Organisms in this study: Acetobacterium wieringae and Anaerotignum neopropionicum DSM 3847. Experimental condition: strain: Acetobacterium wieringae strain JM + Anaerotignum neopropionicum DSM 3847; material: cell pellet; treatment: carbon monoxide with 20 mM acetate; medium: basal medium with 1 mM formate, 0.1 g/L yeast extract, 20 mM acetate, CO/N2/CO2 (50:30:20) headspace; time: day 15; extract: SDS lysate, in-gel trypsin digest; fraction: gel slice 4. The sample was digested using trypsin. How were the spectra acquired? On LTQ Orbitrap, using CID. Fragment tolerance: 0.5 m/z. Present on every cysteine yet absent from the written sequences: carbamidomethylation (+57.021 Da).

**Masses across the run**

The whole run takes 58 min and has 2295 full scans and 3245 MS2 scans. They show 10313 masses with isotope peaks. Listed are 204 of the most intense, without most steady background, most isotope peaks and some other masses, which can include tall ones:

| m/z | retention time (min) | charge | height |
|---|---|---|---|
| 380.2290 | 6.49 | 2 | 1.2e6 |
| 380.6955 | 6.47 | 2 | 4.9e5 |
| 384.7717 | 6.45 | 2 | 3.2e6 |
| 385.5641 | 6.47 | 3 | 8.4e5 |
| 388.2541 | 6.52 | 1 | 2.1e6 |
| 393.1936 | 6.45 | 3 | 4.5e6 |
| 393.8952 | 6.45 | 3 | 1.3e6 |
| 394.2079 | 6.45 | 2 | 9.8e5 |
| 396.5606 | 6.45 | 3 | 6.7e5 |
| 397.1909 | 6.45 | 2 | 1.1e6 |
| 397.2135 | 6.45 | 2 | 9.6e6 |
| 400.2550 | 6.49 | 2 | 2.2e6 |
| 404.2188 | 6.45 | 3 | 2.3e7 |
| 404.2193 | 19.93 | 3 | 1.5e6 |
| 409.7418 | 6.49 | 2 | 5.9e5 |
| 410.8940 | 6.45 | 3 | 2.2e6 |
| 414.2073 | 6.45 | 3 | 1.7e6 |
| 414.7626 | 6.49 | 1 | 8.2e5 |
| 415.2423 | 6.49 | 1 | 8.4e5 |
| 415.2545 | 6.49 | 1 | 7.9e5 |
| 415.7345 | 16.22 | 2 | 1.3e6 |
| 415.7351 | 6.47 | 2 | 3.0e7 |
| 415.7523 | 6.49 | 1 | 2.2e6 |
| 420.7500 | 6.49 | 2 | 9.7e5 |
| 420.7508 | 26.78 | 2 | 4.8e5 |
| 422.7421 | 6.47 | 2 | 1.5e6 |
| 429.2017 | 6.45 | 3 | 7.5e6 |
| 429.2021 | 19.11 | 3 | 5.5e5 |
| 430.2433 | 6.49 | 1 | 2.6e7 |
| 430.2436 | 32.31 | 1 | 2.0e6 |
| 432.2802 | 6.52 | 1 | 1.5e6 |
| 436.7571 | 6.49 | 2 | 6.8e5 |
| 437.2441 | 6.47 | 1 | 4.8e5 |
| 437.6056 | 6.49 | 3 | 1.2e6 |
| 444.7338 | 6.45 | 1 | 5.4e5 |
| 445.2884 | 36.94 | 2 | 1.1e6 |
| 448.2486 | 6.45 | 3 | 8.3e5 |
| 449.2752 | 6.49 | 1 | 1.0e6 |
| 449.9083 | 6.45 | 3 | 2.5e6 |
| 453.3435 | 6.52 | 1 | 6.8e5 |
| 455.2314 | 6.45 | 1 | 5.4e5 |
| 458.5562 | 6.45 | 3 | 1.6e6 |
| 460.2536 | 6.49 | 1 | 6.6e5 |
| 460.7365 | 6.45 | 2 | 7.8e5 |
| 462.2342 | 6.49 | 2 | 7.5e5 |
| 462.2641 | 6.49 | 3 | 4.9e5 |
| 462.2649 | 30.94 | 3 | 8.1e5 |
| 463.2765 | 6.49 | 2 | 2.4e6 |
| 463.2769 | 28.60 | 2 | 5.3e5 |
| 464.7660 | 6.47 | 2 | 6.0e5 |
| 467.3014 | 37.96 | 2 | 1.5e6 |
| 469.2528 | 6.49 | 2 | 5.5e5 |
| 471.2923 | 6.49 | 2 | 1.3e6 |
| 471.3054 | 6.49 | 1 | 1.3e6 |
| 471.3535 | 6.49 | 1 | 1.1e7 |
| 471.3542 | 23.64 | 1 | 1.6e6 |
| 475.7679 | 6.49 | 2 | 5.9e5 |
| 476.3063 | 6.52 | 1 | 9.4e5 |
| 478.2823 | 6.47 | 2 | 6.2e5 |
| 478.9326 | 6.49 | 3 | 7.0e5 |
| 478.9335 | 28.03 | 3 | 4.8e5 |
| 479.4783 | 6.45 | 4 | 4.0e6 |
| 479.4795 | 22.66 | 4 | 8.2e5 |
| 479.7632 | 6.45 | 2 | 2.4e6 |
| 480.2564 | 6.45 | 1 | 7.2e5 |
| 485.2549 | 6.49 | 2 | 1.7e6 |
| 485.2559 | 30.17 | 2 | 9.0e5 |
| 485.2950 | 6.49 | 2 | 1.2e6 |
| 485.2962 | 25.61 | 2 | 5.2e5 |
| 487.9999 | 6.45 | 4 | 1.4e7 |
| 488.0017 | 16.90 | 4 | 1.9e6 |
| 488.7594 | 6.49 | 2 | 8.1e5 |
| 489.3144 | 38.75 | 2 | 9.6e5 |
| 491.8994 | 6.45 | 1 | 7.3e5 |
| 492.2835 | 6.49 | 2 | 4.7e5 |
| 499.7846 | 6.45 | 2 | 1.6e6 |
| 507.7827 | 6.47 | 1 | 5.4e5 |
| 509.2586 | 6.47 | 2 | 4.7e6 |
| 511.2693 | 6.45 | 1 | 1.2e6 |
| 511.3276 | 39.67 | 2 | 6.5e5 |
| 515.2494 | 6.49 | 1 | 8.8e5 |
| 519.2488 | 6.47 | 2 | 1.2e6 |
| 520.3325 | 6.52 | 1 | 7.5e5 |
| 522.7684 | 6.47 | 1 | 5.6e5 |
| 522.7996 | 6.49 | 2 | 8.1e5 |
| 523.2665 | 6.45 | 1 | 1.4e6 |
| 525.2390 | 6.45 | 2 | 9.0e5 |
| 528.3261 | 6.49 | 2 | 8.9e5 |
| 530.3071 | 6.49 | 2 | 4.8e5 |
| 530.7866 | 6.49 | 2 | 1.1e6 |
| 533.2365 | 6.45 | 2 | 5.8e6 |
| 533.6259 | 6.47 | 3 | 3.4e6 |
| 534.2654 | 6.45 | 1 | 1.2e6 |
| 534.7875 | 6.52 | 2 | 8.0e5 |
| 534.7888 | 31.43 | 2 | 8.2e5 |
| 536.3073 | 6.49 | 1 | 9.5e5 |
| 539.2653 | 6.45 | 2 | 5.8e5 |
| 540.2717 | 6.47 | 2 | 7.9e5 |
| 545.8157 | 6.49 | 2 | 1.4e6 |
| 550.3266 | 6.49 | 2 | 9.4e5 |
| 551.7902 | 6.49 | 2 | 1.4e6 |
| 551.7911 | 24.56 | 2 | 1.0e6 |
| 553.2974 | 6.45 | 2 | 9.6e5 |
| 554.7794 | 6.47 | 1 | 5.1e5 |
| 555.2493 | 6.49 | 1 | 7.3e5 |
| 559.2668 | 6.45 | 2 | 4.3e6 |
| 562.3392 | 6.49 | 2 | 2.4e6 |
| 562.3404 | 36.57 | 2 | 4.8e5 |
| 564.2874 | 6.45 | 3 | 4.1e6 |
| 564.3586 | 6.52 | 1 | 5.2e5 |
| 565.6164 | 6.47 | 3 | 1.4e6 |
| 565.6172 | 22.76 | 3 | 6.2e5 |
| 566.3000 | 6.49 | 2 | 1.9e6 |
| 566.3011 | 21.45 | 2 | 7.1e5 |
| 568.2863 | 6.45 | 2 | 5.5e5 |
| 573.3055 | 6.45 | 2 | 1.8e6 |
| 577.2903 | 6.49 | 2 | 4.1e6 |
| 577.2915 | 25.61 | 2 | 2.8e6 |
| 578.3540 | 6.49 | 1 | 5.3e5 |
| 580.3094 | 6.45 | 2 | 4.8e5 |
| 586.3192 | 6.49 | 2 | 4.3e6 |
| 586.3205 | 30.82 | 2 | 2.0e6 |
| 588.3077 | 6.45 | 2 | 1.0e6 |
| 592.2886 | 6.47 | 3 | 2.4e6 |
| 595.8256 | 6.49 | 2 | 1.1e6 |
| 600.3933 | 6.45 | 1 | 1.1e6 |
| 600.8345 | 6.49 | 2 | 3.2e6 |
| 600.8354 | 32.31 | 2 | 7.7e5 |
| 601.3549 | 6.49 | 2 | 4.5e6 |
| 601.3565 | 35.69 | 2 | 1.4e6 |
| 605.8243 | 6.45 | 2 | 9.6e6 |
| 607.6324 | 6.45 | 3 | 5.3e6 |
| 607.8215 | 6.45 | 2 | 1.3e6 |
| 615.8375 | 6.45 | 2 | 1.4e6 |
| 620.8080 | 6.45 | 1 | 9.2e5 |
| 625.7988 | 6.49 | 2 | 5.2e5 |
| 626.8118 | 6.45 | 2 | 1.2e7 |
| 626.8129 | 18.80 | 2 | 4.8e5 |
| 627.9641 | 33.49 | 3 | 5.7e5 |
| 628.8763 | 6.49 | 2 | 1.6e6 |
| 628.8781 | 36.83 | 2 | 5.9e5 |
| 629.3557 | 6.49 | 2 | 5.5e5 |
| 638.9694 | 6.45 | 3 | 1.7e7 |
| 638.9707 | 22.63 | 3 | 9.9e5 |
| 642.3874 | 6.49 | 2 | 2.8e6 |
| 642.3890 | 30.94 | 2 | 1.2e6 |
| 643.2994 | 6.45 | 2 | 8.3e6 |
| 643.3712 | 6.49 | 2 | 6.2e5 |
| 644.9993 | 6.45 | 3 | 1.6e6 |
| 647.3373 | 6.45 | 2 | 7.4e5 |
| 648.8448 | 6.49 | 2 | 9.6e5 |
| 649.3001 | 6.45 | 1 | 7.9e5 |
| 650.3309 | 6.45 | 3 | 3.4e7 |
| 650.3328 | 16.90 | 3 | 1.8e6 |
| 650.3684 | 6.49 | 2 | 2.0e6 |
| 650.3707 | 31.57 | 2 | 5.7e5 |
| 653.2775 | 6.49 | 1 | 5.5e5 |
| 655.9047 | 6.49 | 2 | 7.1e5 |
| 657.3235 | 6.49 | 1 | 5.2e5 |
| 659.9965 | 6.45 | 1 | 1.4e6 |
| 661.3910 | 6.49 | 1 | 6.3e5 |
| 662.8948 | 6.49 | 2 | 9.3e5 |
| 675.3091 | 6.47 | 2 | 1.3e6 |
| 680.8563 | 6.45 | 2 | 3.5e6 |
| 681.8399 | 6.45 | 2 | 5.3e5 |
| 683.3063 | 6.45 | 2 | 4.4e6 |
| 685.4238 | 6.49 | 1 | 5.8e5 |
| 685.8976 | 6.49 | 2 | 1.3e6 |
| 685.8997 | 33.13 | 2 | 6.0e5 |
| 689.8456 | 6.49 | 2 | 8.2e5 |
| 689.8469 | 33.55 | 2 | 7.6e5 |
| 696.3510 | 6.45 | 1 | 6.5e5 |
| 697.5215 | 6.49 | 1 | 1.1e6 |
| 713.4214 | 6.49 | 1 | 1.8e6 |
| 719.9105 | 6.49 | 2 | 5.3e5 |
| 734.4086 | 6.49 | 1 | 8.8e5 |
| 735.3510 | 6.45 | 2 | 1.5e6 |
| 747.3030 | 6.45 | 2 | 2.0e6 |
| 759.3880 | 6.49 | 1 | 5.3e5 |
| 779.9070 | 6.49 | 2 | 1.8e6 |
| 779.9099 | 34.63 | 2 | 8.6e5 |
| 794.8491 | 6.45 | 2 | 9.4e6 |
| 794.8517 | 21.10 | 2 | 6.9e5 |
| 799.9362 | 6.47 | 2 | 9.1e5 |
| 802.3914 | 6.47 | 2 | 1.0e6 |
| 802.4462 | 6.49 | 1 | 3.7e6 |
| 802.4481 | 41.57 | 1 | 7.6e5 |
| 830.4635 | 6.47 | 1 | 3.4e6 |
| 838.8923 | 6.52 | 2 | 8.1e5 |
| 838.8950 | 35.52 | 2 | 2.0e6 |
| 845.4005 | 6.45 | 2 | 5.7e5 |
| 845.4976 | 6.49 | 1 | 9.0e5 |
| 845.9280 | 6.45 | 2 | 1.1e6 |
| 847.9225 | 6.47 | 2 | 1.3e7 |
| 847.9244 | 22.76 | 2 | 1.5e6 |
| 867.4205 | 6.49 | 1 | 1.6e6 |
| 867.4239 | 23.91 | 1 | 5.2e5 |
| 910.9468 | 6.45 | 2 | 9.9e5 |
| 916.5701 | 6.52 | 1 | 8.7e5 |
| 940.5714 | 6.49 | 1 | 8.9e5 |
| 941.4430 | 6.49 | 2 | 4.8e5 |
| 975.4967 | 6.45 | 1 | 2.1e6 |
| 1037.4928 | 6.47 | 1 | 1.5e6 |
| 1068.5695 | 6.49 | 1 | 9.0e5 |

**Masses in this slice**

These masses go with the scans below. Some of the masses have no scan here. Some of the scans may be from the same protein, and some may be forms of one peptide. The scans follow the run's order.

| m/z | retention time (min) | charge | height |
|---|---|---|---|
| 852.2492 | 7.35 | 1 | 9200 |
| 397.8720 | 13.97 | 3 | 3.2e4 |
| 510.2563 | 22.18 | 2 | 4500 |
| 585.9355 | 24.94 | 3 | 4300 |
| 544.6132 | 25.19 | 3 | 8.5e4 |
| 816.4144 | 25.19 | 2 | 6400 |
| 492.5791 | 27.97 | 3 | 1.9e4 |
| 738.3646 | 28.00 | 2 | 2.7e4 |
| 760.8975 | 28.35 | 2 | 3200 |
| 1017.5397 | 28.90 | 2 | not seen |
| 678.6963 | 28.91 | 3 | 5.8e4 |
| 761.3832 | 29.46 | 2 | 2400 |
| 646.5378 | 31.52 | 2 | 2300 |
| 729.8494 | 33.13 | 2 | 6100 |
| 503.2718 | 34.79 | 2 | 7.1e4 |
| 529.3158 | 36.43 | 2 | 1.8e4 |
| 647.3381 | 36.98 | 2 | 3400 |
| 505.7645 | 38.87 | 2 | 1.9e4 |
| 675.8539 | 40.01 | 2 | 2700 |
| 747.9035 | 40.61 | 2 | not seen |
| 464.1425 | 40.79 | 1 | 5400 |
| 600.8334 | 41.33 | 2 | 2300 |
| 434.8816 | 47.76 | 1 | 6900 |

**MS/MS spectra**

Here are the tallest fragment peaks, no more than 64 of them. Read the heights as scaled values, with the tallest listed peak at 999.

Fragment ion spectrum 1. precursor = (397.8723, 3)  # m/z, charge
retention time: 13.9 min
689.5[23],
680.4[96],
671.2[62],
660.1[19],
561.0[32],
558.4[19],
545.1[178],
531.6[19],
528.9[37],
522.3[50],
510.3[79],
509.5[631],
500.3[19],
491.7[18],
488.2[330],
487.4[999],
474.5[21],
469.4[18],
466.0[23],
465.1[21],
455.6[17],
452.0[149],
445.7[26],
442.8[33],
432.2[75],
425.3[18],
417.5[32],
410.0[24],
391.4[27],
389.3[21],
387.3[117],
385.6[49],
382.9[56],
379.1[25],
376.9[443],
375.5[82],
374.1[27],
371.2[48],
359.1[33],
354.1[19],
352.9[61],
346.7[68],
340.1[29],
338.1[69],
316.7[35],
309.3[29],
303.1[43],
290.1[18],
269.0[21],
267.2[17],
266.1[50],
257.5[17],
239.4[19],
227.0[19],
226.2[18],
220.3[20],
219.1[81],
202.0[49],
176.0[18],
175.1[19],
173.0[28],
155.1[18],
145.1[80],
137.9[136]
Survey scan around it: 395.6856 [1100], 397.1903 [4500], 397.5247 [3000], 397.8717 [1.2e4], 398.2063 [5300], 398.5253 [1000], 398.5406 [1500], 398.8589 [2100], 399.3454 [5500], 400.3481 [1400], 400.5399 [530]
Peptide: AM[Oxidation]AEIEVEKR (99%)
Protein: ATP synthase subunit b (atpF_2, A0A1F2PGY2, Acetobacterium wieringae)
Peak annotations:
219.1  b2+
303.1  y2+
387.3  y6++
432.2  y3+
452.0  y7++
487.4  y8++
509.5  b9++
561.0  y9++

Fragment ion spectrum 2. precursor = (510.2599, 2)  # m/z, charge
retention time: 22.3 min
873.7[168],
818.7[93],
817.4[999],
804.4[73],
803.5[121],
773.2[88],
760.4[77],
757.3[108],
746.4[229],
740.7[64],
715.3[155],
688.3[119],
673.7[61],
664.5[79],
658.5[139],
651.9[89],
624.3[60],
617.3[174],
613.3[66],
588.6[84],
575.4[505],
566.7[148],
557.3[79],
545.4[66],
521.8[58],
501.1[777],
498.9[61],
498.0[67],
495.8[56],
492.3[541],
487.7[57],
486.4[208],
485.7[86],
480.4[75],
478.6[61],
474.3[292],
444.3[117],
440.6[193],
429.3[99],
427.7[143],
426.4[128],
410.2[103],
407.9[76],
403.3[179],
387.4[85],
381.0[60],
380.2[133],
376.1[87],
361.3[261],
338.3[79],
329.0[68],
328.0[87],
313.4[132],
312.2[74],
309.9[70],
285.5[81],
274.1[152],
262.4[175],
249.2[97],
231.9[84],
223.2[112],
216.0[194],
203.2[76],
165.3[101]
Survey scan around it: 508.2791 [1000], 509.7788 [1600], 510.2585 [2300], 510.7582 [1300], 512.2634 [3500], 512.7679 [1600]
Peptide: AMAEIEVEK (65%)
Protein: ATP synthase subunit b (atpF_2, A0A1F2PGY2, Acetobacterium wieringae), if the peptide is right
Peak annotations:
203.2  b2+
274.1  b3+
403.3  b4+
501.1  precursor-H2O++
617.3  y5+
746.4  y6+
817.4  y7+

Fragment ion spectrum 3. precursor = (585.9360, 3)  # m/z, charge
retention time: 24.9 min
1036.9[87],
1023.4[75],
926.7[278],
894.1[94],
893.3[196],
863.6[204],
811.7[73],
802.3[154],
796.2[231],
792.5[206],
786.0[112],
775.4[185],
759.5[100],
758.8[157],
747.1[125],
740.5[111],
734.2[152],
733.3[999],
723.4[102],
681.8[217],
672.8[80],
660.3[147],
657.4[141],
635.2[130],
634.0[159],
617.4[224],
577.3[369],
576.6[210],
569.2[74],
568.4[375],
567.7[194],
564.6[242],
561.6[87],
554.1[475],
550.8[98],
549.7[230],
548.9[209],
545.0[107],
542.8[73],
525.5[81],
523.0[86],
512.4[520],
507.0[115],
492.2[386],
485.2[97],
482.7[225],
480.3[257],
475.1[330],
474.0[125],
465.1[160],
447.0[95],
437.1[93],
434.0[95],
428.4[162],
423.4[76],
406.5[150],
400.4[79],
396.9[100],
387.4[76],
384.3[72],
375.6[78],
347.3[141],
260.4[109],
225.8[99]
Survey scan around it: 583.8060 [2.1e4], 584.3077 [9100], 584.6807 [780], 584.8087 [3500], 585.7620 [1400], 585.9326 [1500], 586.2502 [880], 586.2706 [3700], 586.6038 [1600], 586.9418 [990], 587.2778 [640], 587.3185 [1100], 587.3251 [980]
Peptide: LYVEEVCADQGPTM[Oxidation]K (95%)
Protein: Large ribosomal subunit protein uL22 (rplV, A0A136WCS0, Anaerotignum neopropionicum)
Peak annotations:
396.9  y7++
423.4  y8-H2O++
475.1  y4-NH3+
482.7  b8++
492.2  y4+
512.4  y9++
561.6  y10++
681.8  b12++ or y12-H2O++
733.3  b6+
734.2  b6+ M+1
740.5  y13++
792.5  y7+
893.3  b7+
1023.4  y9+

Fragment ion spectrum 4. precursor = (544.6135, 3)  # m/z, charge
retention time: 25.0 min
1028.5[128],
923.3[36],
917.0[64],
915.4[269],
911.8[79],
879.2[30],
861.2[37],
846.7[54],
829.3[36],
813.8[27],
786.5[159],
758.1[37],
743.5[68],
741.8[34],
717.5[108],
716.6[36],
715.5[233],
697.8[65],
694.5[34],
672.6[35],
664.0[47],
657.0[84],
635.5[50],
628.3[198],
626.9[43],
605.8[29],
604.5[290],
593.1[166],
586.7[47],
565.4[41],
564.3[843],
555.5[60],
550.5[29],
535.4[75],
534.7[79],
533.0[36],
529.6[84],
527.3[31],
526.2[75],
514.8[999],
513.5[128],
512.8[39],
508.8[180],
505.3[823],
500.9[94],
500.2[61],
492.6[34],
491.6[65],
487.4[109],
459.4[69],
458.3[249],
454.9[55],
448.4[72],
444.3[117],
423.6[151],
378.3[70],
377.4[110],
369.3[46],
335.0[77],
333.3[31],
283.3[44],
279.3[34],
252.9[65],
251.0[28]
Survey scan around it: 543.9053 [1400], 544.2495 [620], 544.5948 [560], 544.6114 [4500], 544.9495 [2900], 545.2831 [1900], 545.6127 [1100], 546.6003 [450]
Peptide: RQEDVSAEIVGATEK (99%)
Protein: ATP synthase subunit b (atpF_2, A0A1F2PGY2, Acetobacterium wieringae)
Peak annotations:
377.4  y3+
423.6  y8++
448.4  y4+
458.3  b8++
487.4  y5-H2O+
505.3  y5+
514.8  b9++
564.3  b10++
593.1  b11++
604.5  y6+
628.3  b5+
715.5  b6+
716.6  b6+ M+1
717.5  y7+
743.5  b14++
786.5  b7+
846.7  y8+
915.4  b8+
1028.5  b9+

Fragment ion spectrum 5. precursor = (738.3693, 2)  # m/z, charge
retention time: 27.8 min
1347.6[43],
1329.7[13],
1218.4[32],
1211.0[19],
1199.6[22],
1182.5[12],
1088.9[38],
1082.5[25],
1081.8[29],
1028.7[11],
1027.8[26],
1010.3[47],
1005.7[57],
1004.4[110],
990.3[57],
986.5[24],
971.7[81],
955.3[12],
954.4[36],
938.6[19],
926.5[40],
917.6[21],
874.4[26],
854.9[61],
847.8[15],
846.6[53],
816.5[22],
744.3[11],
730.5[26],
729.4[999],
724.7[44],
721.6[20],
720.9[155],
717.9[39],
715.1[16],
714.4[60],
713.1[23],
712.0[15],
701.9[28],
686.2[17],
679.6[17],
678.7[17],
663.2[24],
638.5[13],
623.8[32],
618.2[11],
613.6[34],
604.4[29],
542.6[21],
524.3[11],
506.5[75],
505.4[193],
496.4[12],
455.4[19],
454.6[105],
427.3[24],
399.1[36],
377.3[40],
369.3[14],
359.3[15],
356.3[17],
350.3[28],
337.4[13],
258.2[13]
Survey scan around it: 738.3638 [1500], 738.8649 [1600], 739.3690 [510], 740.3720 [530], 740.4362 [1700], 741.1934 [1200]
Compared with scan 4, the neutral mass is about 156.09 Da lighter. The peaks in common include scan 4's y3+, y5+, y6+ and y8+.
Peptide: QEDVSAEIVGATEK (99%)
Protein: ATP synthase subunit b (atpF_2, A0A1F2PGY2, Acetobacterium wieringae)
Peak annotations:
377.3  y3+
505.4  y5+
506.5  y5+ M+1
604.4  y6+
729.4  precursor-H2O++
846.6  y8+
917.6  y9+
954.4  b9-NH3+
955.3  b9-NH3+ M+1
971.7  b9+
986.5  y10-H2O+
1004.4  y10+
1082.5  b11-NH3+

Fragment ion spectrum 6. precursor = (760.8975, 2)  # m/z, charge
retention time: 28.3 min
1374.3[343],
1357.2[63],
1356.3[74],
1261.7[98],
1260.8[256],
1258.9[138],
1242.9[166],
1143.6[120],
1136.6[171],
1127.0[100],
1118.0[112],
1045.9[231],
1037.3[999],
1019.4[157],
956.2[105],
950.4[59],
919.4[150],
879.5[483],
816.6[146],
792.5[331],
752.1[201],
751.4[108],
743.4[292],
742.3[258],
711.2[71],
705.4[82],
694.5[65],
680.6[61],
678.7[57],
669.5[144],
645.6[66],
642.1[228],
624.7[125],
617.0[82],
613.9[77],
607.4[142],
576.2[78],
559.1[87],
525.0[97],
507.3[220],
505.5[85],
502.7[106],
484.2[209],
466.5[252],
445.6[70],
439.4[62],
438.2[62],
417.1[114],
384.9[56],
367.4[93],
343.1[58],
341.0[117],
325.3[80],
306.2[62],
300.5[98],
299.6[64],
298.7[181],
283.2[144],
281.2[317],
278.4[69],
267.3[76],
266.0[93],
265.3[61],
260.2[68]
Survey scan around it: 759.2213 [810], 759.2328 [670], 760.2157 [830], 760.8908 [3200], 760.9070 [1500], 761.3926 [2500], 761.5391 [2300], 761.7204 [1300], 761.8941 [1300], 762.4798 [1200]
Peptide: GITLVSASSNDSELK (99%)
Protein: Large ribosomal subunit protein uL18 (rplR, A0A1F2PM62, Acetobacterium wieringae)
Peak annotations:
260.2  y2+
367.4  b4-H2O+
466.5  b5-H2O+
484.2  b5+
705.4  y6+
752.1  precursor-H2O++
792.5  y7+
816.6  b9+
879.5  y8+
950.4  y9+
1037.3  y10+
1136.6  y11+

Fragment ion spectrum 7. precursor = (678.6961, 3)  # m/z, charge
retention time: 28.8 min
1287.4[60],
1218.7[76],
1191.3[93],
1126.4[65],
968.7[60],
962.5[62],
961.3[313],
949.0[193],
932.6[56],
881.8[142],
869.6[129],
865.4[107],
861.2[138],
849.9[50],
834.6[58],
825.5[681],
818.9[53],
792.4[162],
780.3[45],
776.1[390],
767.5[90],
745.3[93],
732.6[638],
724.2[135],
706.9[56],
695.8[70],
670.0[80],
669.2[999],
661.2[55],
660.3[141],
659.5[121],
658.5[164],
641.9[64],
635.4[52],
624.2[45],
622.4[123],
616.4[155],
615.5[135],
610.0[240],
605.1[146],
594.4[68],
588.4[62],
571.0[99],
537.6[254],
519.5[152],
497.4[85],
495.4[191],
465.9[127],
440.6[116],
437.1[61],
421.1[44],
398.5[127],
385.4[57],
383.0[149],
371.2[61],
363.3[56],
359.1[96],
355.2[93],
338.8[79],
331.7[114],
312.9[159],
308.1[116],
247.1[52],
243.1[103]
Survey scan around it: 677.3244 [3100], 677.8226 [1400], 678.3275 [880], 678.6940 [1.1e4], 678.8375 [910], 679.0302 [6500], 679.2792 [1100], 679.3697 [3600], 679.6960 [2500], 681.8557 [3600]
Peptide: GITLVSASSNDSELKGQLSK (99%)
Protein: Large ribosomal subunit protein uL18 (rplR, A0A1F2PM62, Acetobacterium wieringae)
Peak annotations:
385.4  b4+
465.9  b10++
495.4  y9++
588.4  y17+++
610.0  y11++
622.4  b13-H2O++ or y18+++
660.3  y6+
661.2  y6+ M+1
732.6  y14++
776.1  y15++
780.3  b16++
825.5  y16++
881.8  y17++
932.6  y18++
1218.7  y11+

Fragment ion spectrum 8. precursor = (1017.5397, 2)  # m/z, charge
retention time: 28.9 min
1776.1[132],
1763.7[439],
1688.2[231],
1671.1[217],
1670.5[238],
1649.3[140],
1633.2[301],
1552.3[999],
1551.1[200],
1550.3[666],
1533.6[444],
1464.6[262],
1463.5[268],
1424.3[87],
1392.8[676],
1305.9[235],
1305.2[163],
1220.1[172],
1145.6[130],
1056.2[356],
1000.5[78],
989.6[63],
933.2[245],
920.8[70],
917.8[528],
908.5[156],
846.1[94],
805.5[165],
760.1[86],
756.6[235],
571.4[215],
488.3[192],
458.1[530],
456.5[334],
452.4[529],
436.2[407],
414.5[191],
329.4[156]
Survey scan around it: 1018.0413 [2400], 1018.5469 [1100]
Peptide: GITLVSASSNDSELKGQLSK (90%)
Protein: Large ribosomal subunit protein uL18 (rplR, A0A1F2PM62, Acetobacterium wieringae)
Peak annotations:
329.4  y3-H2O+
456.5  a5+
571.4  b6+
756.6  y7-NH3+
989.6  y9+
1305.9  y12+
1392.8  y13+
1688.2  b17+

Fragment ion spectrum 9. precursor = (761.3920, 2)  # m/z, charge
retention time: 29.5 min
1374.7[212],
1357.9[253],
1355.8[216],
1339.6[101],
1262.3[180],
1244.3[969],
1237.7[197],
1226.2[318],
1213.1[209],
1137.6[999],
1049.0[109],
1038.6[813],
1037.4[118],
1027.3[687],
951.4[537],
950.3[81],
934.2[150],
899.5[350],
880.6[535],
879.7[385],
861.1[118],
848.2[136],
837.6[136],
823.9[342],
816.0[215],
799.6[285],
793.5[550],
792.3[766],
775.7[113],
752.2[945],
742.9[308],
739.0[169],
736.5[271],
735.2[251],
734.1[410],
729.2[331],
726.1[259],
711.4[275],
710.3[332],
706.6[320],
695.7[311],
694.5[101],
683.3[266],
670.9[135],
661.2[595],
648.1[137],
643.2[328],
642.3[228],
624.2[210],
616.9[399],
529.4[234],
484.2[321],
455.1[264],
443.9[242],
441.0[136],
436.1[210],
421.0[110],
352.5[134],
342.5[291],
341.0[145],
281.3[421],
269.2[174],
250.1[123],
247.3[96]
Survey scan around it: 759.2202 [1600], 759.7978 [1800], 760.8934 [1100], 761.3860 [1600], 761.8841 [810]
Peptide: GITLVSASSN[Deamidated]DSELK (90%)
Protein: Large ribosomal subunit protein uL18 (rplR, A0A1F2PM62, Acetobacterium wieringae)
Peak annotations:
441.0  y8++
484.2  b5+
642.3  b7+
706.6  y6+
752.2  precursor-H2O++
793.5  y7+
880.6  y8+
951.4  y9+
1038.6  y10+
1137.6  y11+
1357.9  b14-H2O+

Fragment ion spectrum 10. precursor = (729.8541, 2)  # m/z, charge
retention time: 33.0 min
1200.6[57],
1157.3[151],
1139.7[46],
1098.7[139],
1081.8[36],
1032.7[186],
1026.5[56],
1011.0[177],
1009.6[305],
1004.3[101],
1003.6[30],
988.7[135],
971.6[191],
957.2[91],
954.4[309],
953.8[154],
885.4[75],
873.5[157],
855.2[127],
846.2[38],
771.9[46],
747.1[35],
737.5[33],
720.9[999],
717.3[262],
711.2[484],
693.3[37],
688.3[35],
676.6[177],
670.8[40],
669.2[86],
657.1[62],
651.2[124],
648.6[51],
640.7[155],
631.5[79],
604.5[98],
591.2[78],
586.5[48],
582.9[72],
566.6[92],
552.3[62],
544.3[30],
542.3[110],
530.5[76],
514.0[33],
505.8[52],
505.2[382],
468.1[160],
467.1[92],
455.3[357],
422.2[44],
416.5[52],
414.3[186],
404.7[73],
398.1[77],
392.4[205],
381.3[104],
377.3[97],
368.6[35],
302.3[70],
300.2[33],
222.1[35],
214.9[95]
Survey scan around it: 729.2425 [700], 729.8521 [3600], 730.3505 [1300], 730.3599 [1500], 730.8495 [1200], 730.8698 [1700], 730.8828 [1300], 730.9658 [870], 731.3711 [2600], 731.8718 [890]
Against scan 5, the neutral mass is about 17.03 Da lighter. Recurring here: that scan's y3+, y5+ and y10+. Shifted by that mass: scan 5's b9+ to 954.4.
Peptide: [Gln->pyro-Glu]-QEDVSAEIVGATEK (99%)
Protein: ATP synthase subunit b (atpF_2, A0A1F2PGY2, Acetobacterium wieringae)
Peak annotations:
377.3  y3+
455.3  b4+
505.2  y5+
514.0  a5+
542.3  b5+
552.3  y11++
717.3  y7+
720.9  precursor-H2O++
855.2  b8+
954.4  b9+
1004.3  y10+
1200.6  y12-H2O+

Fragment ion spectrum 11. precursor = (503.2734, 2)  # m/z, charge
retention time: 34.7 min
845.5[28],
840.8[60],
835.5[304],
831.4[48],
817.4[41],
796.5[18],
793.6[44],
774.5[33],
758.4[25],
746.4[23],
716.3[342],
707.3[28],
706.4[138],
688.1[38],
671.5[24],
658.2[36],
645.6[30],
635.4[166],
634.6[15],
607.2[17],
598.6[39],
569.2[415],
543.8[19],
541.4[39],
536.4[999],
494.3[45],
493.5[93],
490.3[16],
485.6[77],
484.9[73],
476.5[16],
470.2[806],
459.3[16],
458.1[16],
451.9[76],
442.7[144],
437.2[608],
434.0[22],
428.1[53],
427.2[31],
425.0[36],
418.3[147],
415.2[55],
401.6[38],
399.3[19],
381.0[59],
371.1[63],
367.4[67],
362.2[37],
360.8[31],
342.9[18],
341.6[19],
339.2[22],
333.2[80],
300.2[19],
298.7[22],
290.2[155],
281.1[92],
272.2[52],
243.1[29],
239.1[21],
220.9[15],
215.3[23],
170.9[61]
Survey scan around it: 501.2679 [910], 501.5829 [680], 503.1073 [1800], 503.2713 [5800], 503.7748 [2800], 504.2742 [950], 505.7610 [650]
Peptide: GIEAVVFDR (99%)
Protein: Large ribosomal subunit protein uL18 (rplR, A0A1F2PM62, Acetobacterium wieringae)
Peak annotations:
290.2  y2+
371.1  b4+
418.3  y7++
437.2  y3+
470.2  b5+
536.4  y4+
569.2  b6+
635.4  y5+
706.4  y6+
707.3  y6+ M+1
716.3  b7+
817.4  y7-H2O+
831.4  b8+
835.5  y7+

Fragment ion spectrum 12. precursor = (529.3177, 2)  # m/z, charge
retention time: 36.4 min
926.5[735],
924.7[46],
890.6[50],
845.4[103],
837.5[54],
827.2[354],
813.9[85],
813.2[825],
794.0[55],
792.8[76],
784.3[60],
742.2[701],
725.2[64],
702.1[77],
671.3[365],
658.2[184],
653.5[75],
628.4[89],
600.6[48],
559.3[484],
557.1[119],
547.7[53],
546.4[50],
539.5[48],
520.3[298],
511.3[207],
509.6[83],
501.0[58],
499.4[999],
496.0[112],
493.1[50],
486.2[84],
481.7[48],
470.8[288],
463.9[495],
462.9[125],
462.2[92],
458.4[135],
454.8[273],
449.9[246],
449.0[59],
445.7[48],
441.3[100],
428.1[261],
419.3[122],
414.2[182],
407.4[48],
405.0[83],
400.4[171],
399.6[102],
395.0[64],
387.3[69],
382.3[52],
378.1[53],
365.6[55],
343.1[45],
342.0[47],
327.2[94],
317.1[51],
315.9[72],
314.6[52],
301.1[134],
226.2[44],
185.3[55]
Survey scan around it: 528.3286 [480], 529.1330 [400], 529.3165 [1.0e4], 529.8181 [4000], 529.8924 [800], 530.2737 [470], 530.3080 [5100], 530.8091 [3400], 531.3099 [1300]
Peptide: GKDVVTAAALL (99%)
Protein: Large ribosomal subunit protein uL22 (rplV, A0A136WCS0, Anaerotignum neopropionicum)
Peak annotations:
301.1  b3+
382.3  b4-H2O+
387.3  y4+
400.4  b4+
458.4  y5+
463.9  b10++
499.4  b5+
501.0  y10++
520.3  precursor-H2O++
559.3  y6+
658.2  y7+
671.3  b7+
725.2  b8-NH3+
742.2  b8+
813.2  b9+
926.5  b10+

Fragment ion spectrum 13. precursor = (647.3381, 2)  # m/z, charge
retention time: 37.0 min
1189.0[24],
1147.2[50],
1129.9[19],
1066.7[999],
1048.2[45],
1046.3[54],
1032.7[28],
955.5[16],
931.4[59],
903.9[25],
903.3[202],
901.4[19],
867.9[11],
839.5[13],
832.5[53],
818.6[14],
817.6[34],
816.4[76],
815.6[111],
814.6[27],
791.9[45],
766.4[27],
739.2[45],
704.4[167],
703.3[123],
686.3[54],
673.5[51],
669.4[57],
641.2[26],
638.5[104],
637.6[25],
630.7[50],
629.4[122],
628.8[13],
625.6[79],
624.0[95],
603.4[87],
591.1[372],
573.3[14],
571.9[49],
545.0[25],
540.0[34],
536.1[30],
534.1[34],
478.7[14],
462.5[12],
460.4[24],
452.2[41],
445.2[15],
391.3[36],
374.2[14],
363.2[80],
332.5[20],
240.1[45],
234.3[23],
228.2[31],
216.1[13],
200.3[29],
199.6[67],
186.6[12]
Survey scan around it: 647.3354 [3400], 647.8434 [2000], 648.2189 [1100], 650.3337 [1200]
Peptide: NIYAQIIDDTK (99%)
Protein: Large ribosomal subunit protein uL18 (rplR, A0A1F2PM62, Acetobacterium wieringae)
Peak annotations:
228.2  b2+
391.3  b3+
445.2  b4-NH3+
452.2  y8++
591.1  y5+
638.5  precursor-H2O++
703.3  b6+
704.4  y6+
815.6  y7-NH3+
832.5  y7+
903.3  y8+
931.4  b8+
1046.3  b9+
1066.7  y9+

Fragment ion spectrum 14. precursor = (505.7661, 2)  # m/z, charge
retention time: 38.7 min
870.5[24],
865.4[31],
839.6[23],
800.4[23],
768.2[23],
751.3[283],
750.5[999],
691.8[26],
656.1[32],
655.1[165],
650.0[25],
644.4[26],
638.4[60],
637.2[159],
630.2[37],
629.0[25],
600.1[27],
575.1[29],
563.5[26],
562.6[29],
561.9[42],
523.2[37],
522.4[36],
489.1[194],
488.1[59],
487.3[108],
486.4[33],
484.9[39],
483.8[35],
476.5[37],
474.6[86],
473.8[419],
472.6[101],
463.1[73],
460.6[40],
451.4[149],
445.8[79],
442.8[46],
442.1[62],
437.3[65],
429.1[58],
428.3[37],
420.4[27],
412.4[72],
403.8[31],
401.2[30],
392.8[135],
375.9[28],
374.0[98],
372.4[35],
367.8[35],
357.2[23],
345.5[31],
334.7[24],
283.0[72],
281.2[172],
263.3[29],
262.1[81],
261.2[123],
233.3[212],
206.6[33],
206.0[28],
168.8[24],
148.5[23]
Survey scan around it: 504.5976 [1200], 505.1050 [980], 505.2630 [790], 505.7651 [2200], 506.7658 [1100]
Peptide: M[Oxidation]ILDFIDK (90%)
Protein: ATP synthase subunit b (atpF_2, A0A1F2PGY2, Acetobacterium wieringae)
Peak annotations:
233.3  a2+
261.2  b2+
374.0  b3+
489.1  b4+
637.2  y5+
638.4  y5+ M+1
750.5  y6+
751.3  y6+ M+1

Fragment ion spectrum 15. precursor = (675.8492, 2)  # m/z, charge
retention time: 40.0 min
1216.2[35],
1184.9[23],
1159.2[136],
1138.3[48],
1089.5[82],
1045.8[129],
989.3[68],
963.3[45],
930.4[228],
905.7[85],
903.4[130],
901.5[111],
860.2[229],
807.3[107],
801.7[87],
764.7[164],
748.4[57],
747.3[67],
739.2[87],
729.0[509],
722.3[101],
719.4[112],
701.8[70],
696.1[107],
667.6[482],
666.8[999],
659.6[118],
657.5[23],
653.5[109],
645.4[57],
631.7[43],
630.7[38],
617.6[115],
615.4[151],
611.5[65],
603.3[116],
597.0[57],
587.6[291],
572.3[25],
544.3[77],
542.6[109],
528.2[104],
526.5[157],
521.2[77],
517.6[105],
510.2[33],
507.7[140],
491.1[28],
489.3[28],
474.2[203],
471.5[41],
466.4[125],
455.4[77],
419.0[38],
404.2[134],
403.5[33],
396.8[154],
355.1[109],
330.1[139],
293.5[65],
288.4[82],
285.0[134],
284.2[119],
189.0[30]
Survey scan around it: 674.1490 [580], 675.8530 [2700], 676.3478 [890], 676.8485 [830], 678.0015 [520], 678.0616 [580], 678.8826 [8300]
Peptide: QEYETLLADIR (70%)
Protein: ATP synthase subunit b (atpF_2, A0A1F2PGY2, Acetobacterium wieringae), if the peptide is right
Peak annotations:
288.4  y2+
403.5  y3+
404.2  b3-NH3+
474.2  y4+
587.6  y5+
666.8  precursor-H2O++
747.3  b6-NH3+
801.7  y7+
930.4  b8-H2O+ or y8+

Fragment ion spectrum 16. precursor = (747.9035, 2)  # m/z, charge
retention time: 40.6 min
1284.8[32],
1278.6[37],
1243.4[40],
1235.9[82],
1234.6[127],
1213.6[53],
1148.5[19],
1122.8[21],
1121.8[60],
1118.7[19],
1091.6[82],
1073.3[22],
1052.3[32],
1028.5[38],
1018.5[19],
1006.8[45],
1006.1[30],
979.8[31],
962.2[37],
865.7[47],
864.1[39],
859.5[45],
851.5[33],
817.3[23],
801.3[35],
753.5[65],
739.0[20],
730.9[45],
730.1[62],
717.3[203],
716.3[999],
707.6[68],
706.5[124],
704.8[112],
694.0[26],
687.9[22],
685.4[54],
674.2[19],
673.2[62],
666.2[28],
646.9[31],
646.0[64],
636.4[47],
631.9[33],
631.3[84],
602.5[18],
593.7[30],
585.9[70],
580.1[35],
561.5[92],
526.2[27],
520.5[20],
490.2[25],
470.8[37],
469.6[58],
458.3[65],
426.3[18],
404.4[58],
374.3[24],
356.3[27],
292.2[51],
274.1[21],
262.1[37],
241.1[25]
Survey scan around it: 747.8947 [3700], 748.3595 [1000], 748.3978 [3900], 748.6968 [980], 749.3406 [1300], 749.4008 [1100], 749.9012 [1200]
Peptide: M[Oxidation]ILDFIDKVGEAK (99%)
Protein: ATP synthase subunit b (atpF_2, A0A1F2PGY2, Acetobacterium wieringae)
Peak annotations:
356.3  b3-H2O+
374.3  b3+
404.4  y4+
561.5  y10++
631.3  y6+
636.4  b5+
739.0  precursor-H2O++
859.5  y8+
1091.6  b9+
1234.6  y11+

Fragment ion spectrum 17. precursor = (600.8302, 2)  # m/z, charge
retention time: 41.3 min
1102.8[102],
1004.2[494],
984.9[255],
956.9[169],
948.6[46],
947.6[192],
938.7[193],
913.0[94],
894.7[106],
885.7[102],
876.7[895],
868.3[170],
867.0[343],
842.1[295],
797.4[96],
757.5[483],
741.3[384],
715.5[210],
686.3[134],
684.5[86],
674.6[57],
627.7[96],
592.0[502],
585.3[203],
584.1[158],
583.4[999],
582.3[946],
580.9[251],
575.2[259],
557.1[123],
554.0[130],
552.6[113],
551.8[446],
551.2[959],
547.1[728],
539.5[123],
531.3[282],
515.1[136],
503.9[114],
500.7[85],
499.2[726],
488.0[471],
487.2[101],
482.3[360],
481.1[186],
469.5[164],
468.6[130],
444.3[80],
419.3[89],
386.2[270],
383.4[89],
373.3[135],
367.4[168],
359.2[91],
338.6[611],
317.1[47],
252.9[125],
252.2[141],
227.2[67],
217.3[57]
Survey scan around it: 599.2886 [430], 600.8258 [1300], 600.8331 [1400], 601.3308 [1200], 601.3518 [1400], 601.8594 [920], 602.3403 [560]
Peptide: unknown

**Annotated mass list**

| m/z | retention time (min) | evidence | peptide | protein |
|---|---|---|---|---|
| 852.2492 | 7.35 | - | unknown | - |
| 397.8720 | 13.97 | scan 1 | AM[Oxidation]AEIEVEKR | ATP synthase subunit b (A0A1F2PGY2) |
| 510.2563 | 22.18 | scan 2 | AMAEIEVEK (uncertain) | ATP synthase subunit b (A0A1F2PGY2), if the peptide is right |
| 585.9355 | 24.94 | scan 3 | LYVEEVCADQGPTM[Oxidation]K | rplV |
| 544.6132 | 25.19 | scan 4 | RQEDVSAEIVGATEK | ATP synthase subunit b (A0A1F2PGY2) |
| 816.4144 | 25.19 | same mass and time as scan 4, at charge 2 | RQEDVSAEIVGATEK | ATP synthase subunit b (A0A1F2PGY2) |
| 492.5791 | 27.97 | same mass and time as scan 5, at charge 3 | QEDVSAEIVGATEK | ATP synthase subunit b (A0A1F2PGY2) |
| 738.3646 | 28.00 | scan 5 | QEDVSAEIVGATEK | ATP synthase subunit b (A0A1F2PGY2) |
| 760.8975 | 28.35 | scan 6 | GITLVSASSNDSELK | rplR |
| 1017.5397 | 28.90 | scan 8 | GITLVSASSNDSELKGQLSK | rplR |
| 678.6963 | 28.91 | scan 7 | GITLVSASSNDSELKGQLSK | rplR |
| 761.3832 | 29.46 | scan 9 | GITLVSASSN[Deamidated]DSELK | rplR |
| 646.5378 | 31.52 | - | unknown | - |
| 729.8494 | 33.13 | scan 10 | [Gln->pyro-Glu]-QEDVSAEIVGATEK | ATP synthase subunit b (A0A1F2PGY2) |
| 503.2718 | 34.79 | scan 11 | GIEAVVFDR | rplR |
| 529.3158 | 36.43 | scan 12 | GKDVVTAAALL | rplV |
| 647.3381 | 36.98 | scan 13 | NIYAQIIDDTK | rplR |
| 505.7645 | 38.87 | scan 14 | M[Oxidation]ILDFIDK | ATP synthase subunit b (A0A1F2PGY2) |
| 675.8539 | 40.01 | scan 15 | QEYETLLADIR (uncertain) | ATP synthase subunit b (A0A1F2PGY2), if the peptide is right |
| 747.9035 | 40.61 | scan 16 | M[Oxidation]ILDFIDKVGEAK | ATP synthase subunit b (A0A1F2PGY2) |
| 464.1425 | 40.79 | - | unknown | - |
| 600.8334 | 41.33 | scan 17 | unknown | - |
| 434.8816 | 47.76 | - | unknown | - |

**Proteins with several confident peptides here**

- Scans 1, 4, 5, 10, 14 and 16: 5 peptides of ATP synthase subunit b (atpF_2, A0A1F2PGY2, Acetobacterium wieringae). These scans cover residues 44-58, 113-122 and 156-168 of its 168 residues. Scans 2 and 15 may belong here too.
- Scans 3 and 12: 2 peptides of Large ribosomal subunit protein uL22 (rplV, A0A136WCS0, Anaerotignum neopropionicum). These scans cover residues 45-55 and 88-102 of its 129 residues.
- Scans 6, 7, 8, 9, 11 and 13: 4 peptides of Large ribosomal subunit protein uL18 (rplR, A0A1F2PM62, Acetobacterium wieringae). These scans cover residues 39-69 and 91-99 of its 122 residues.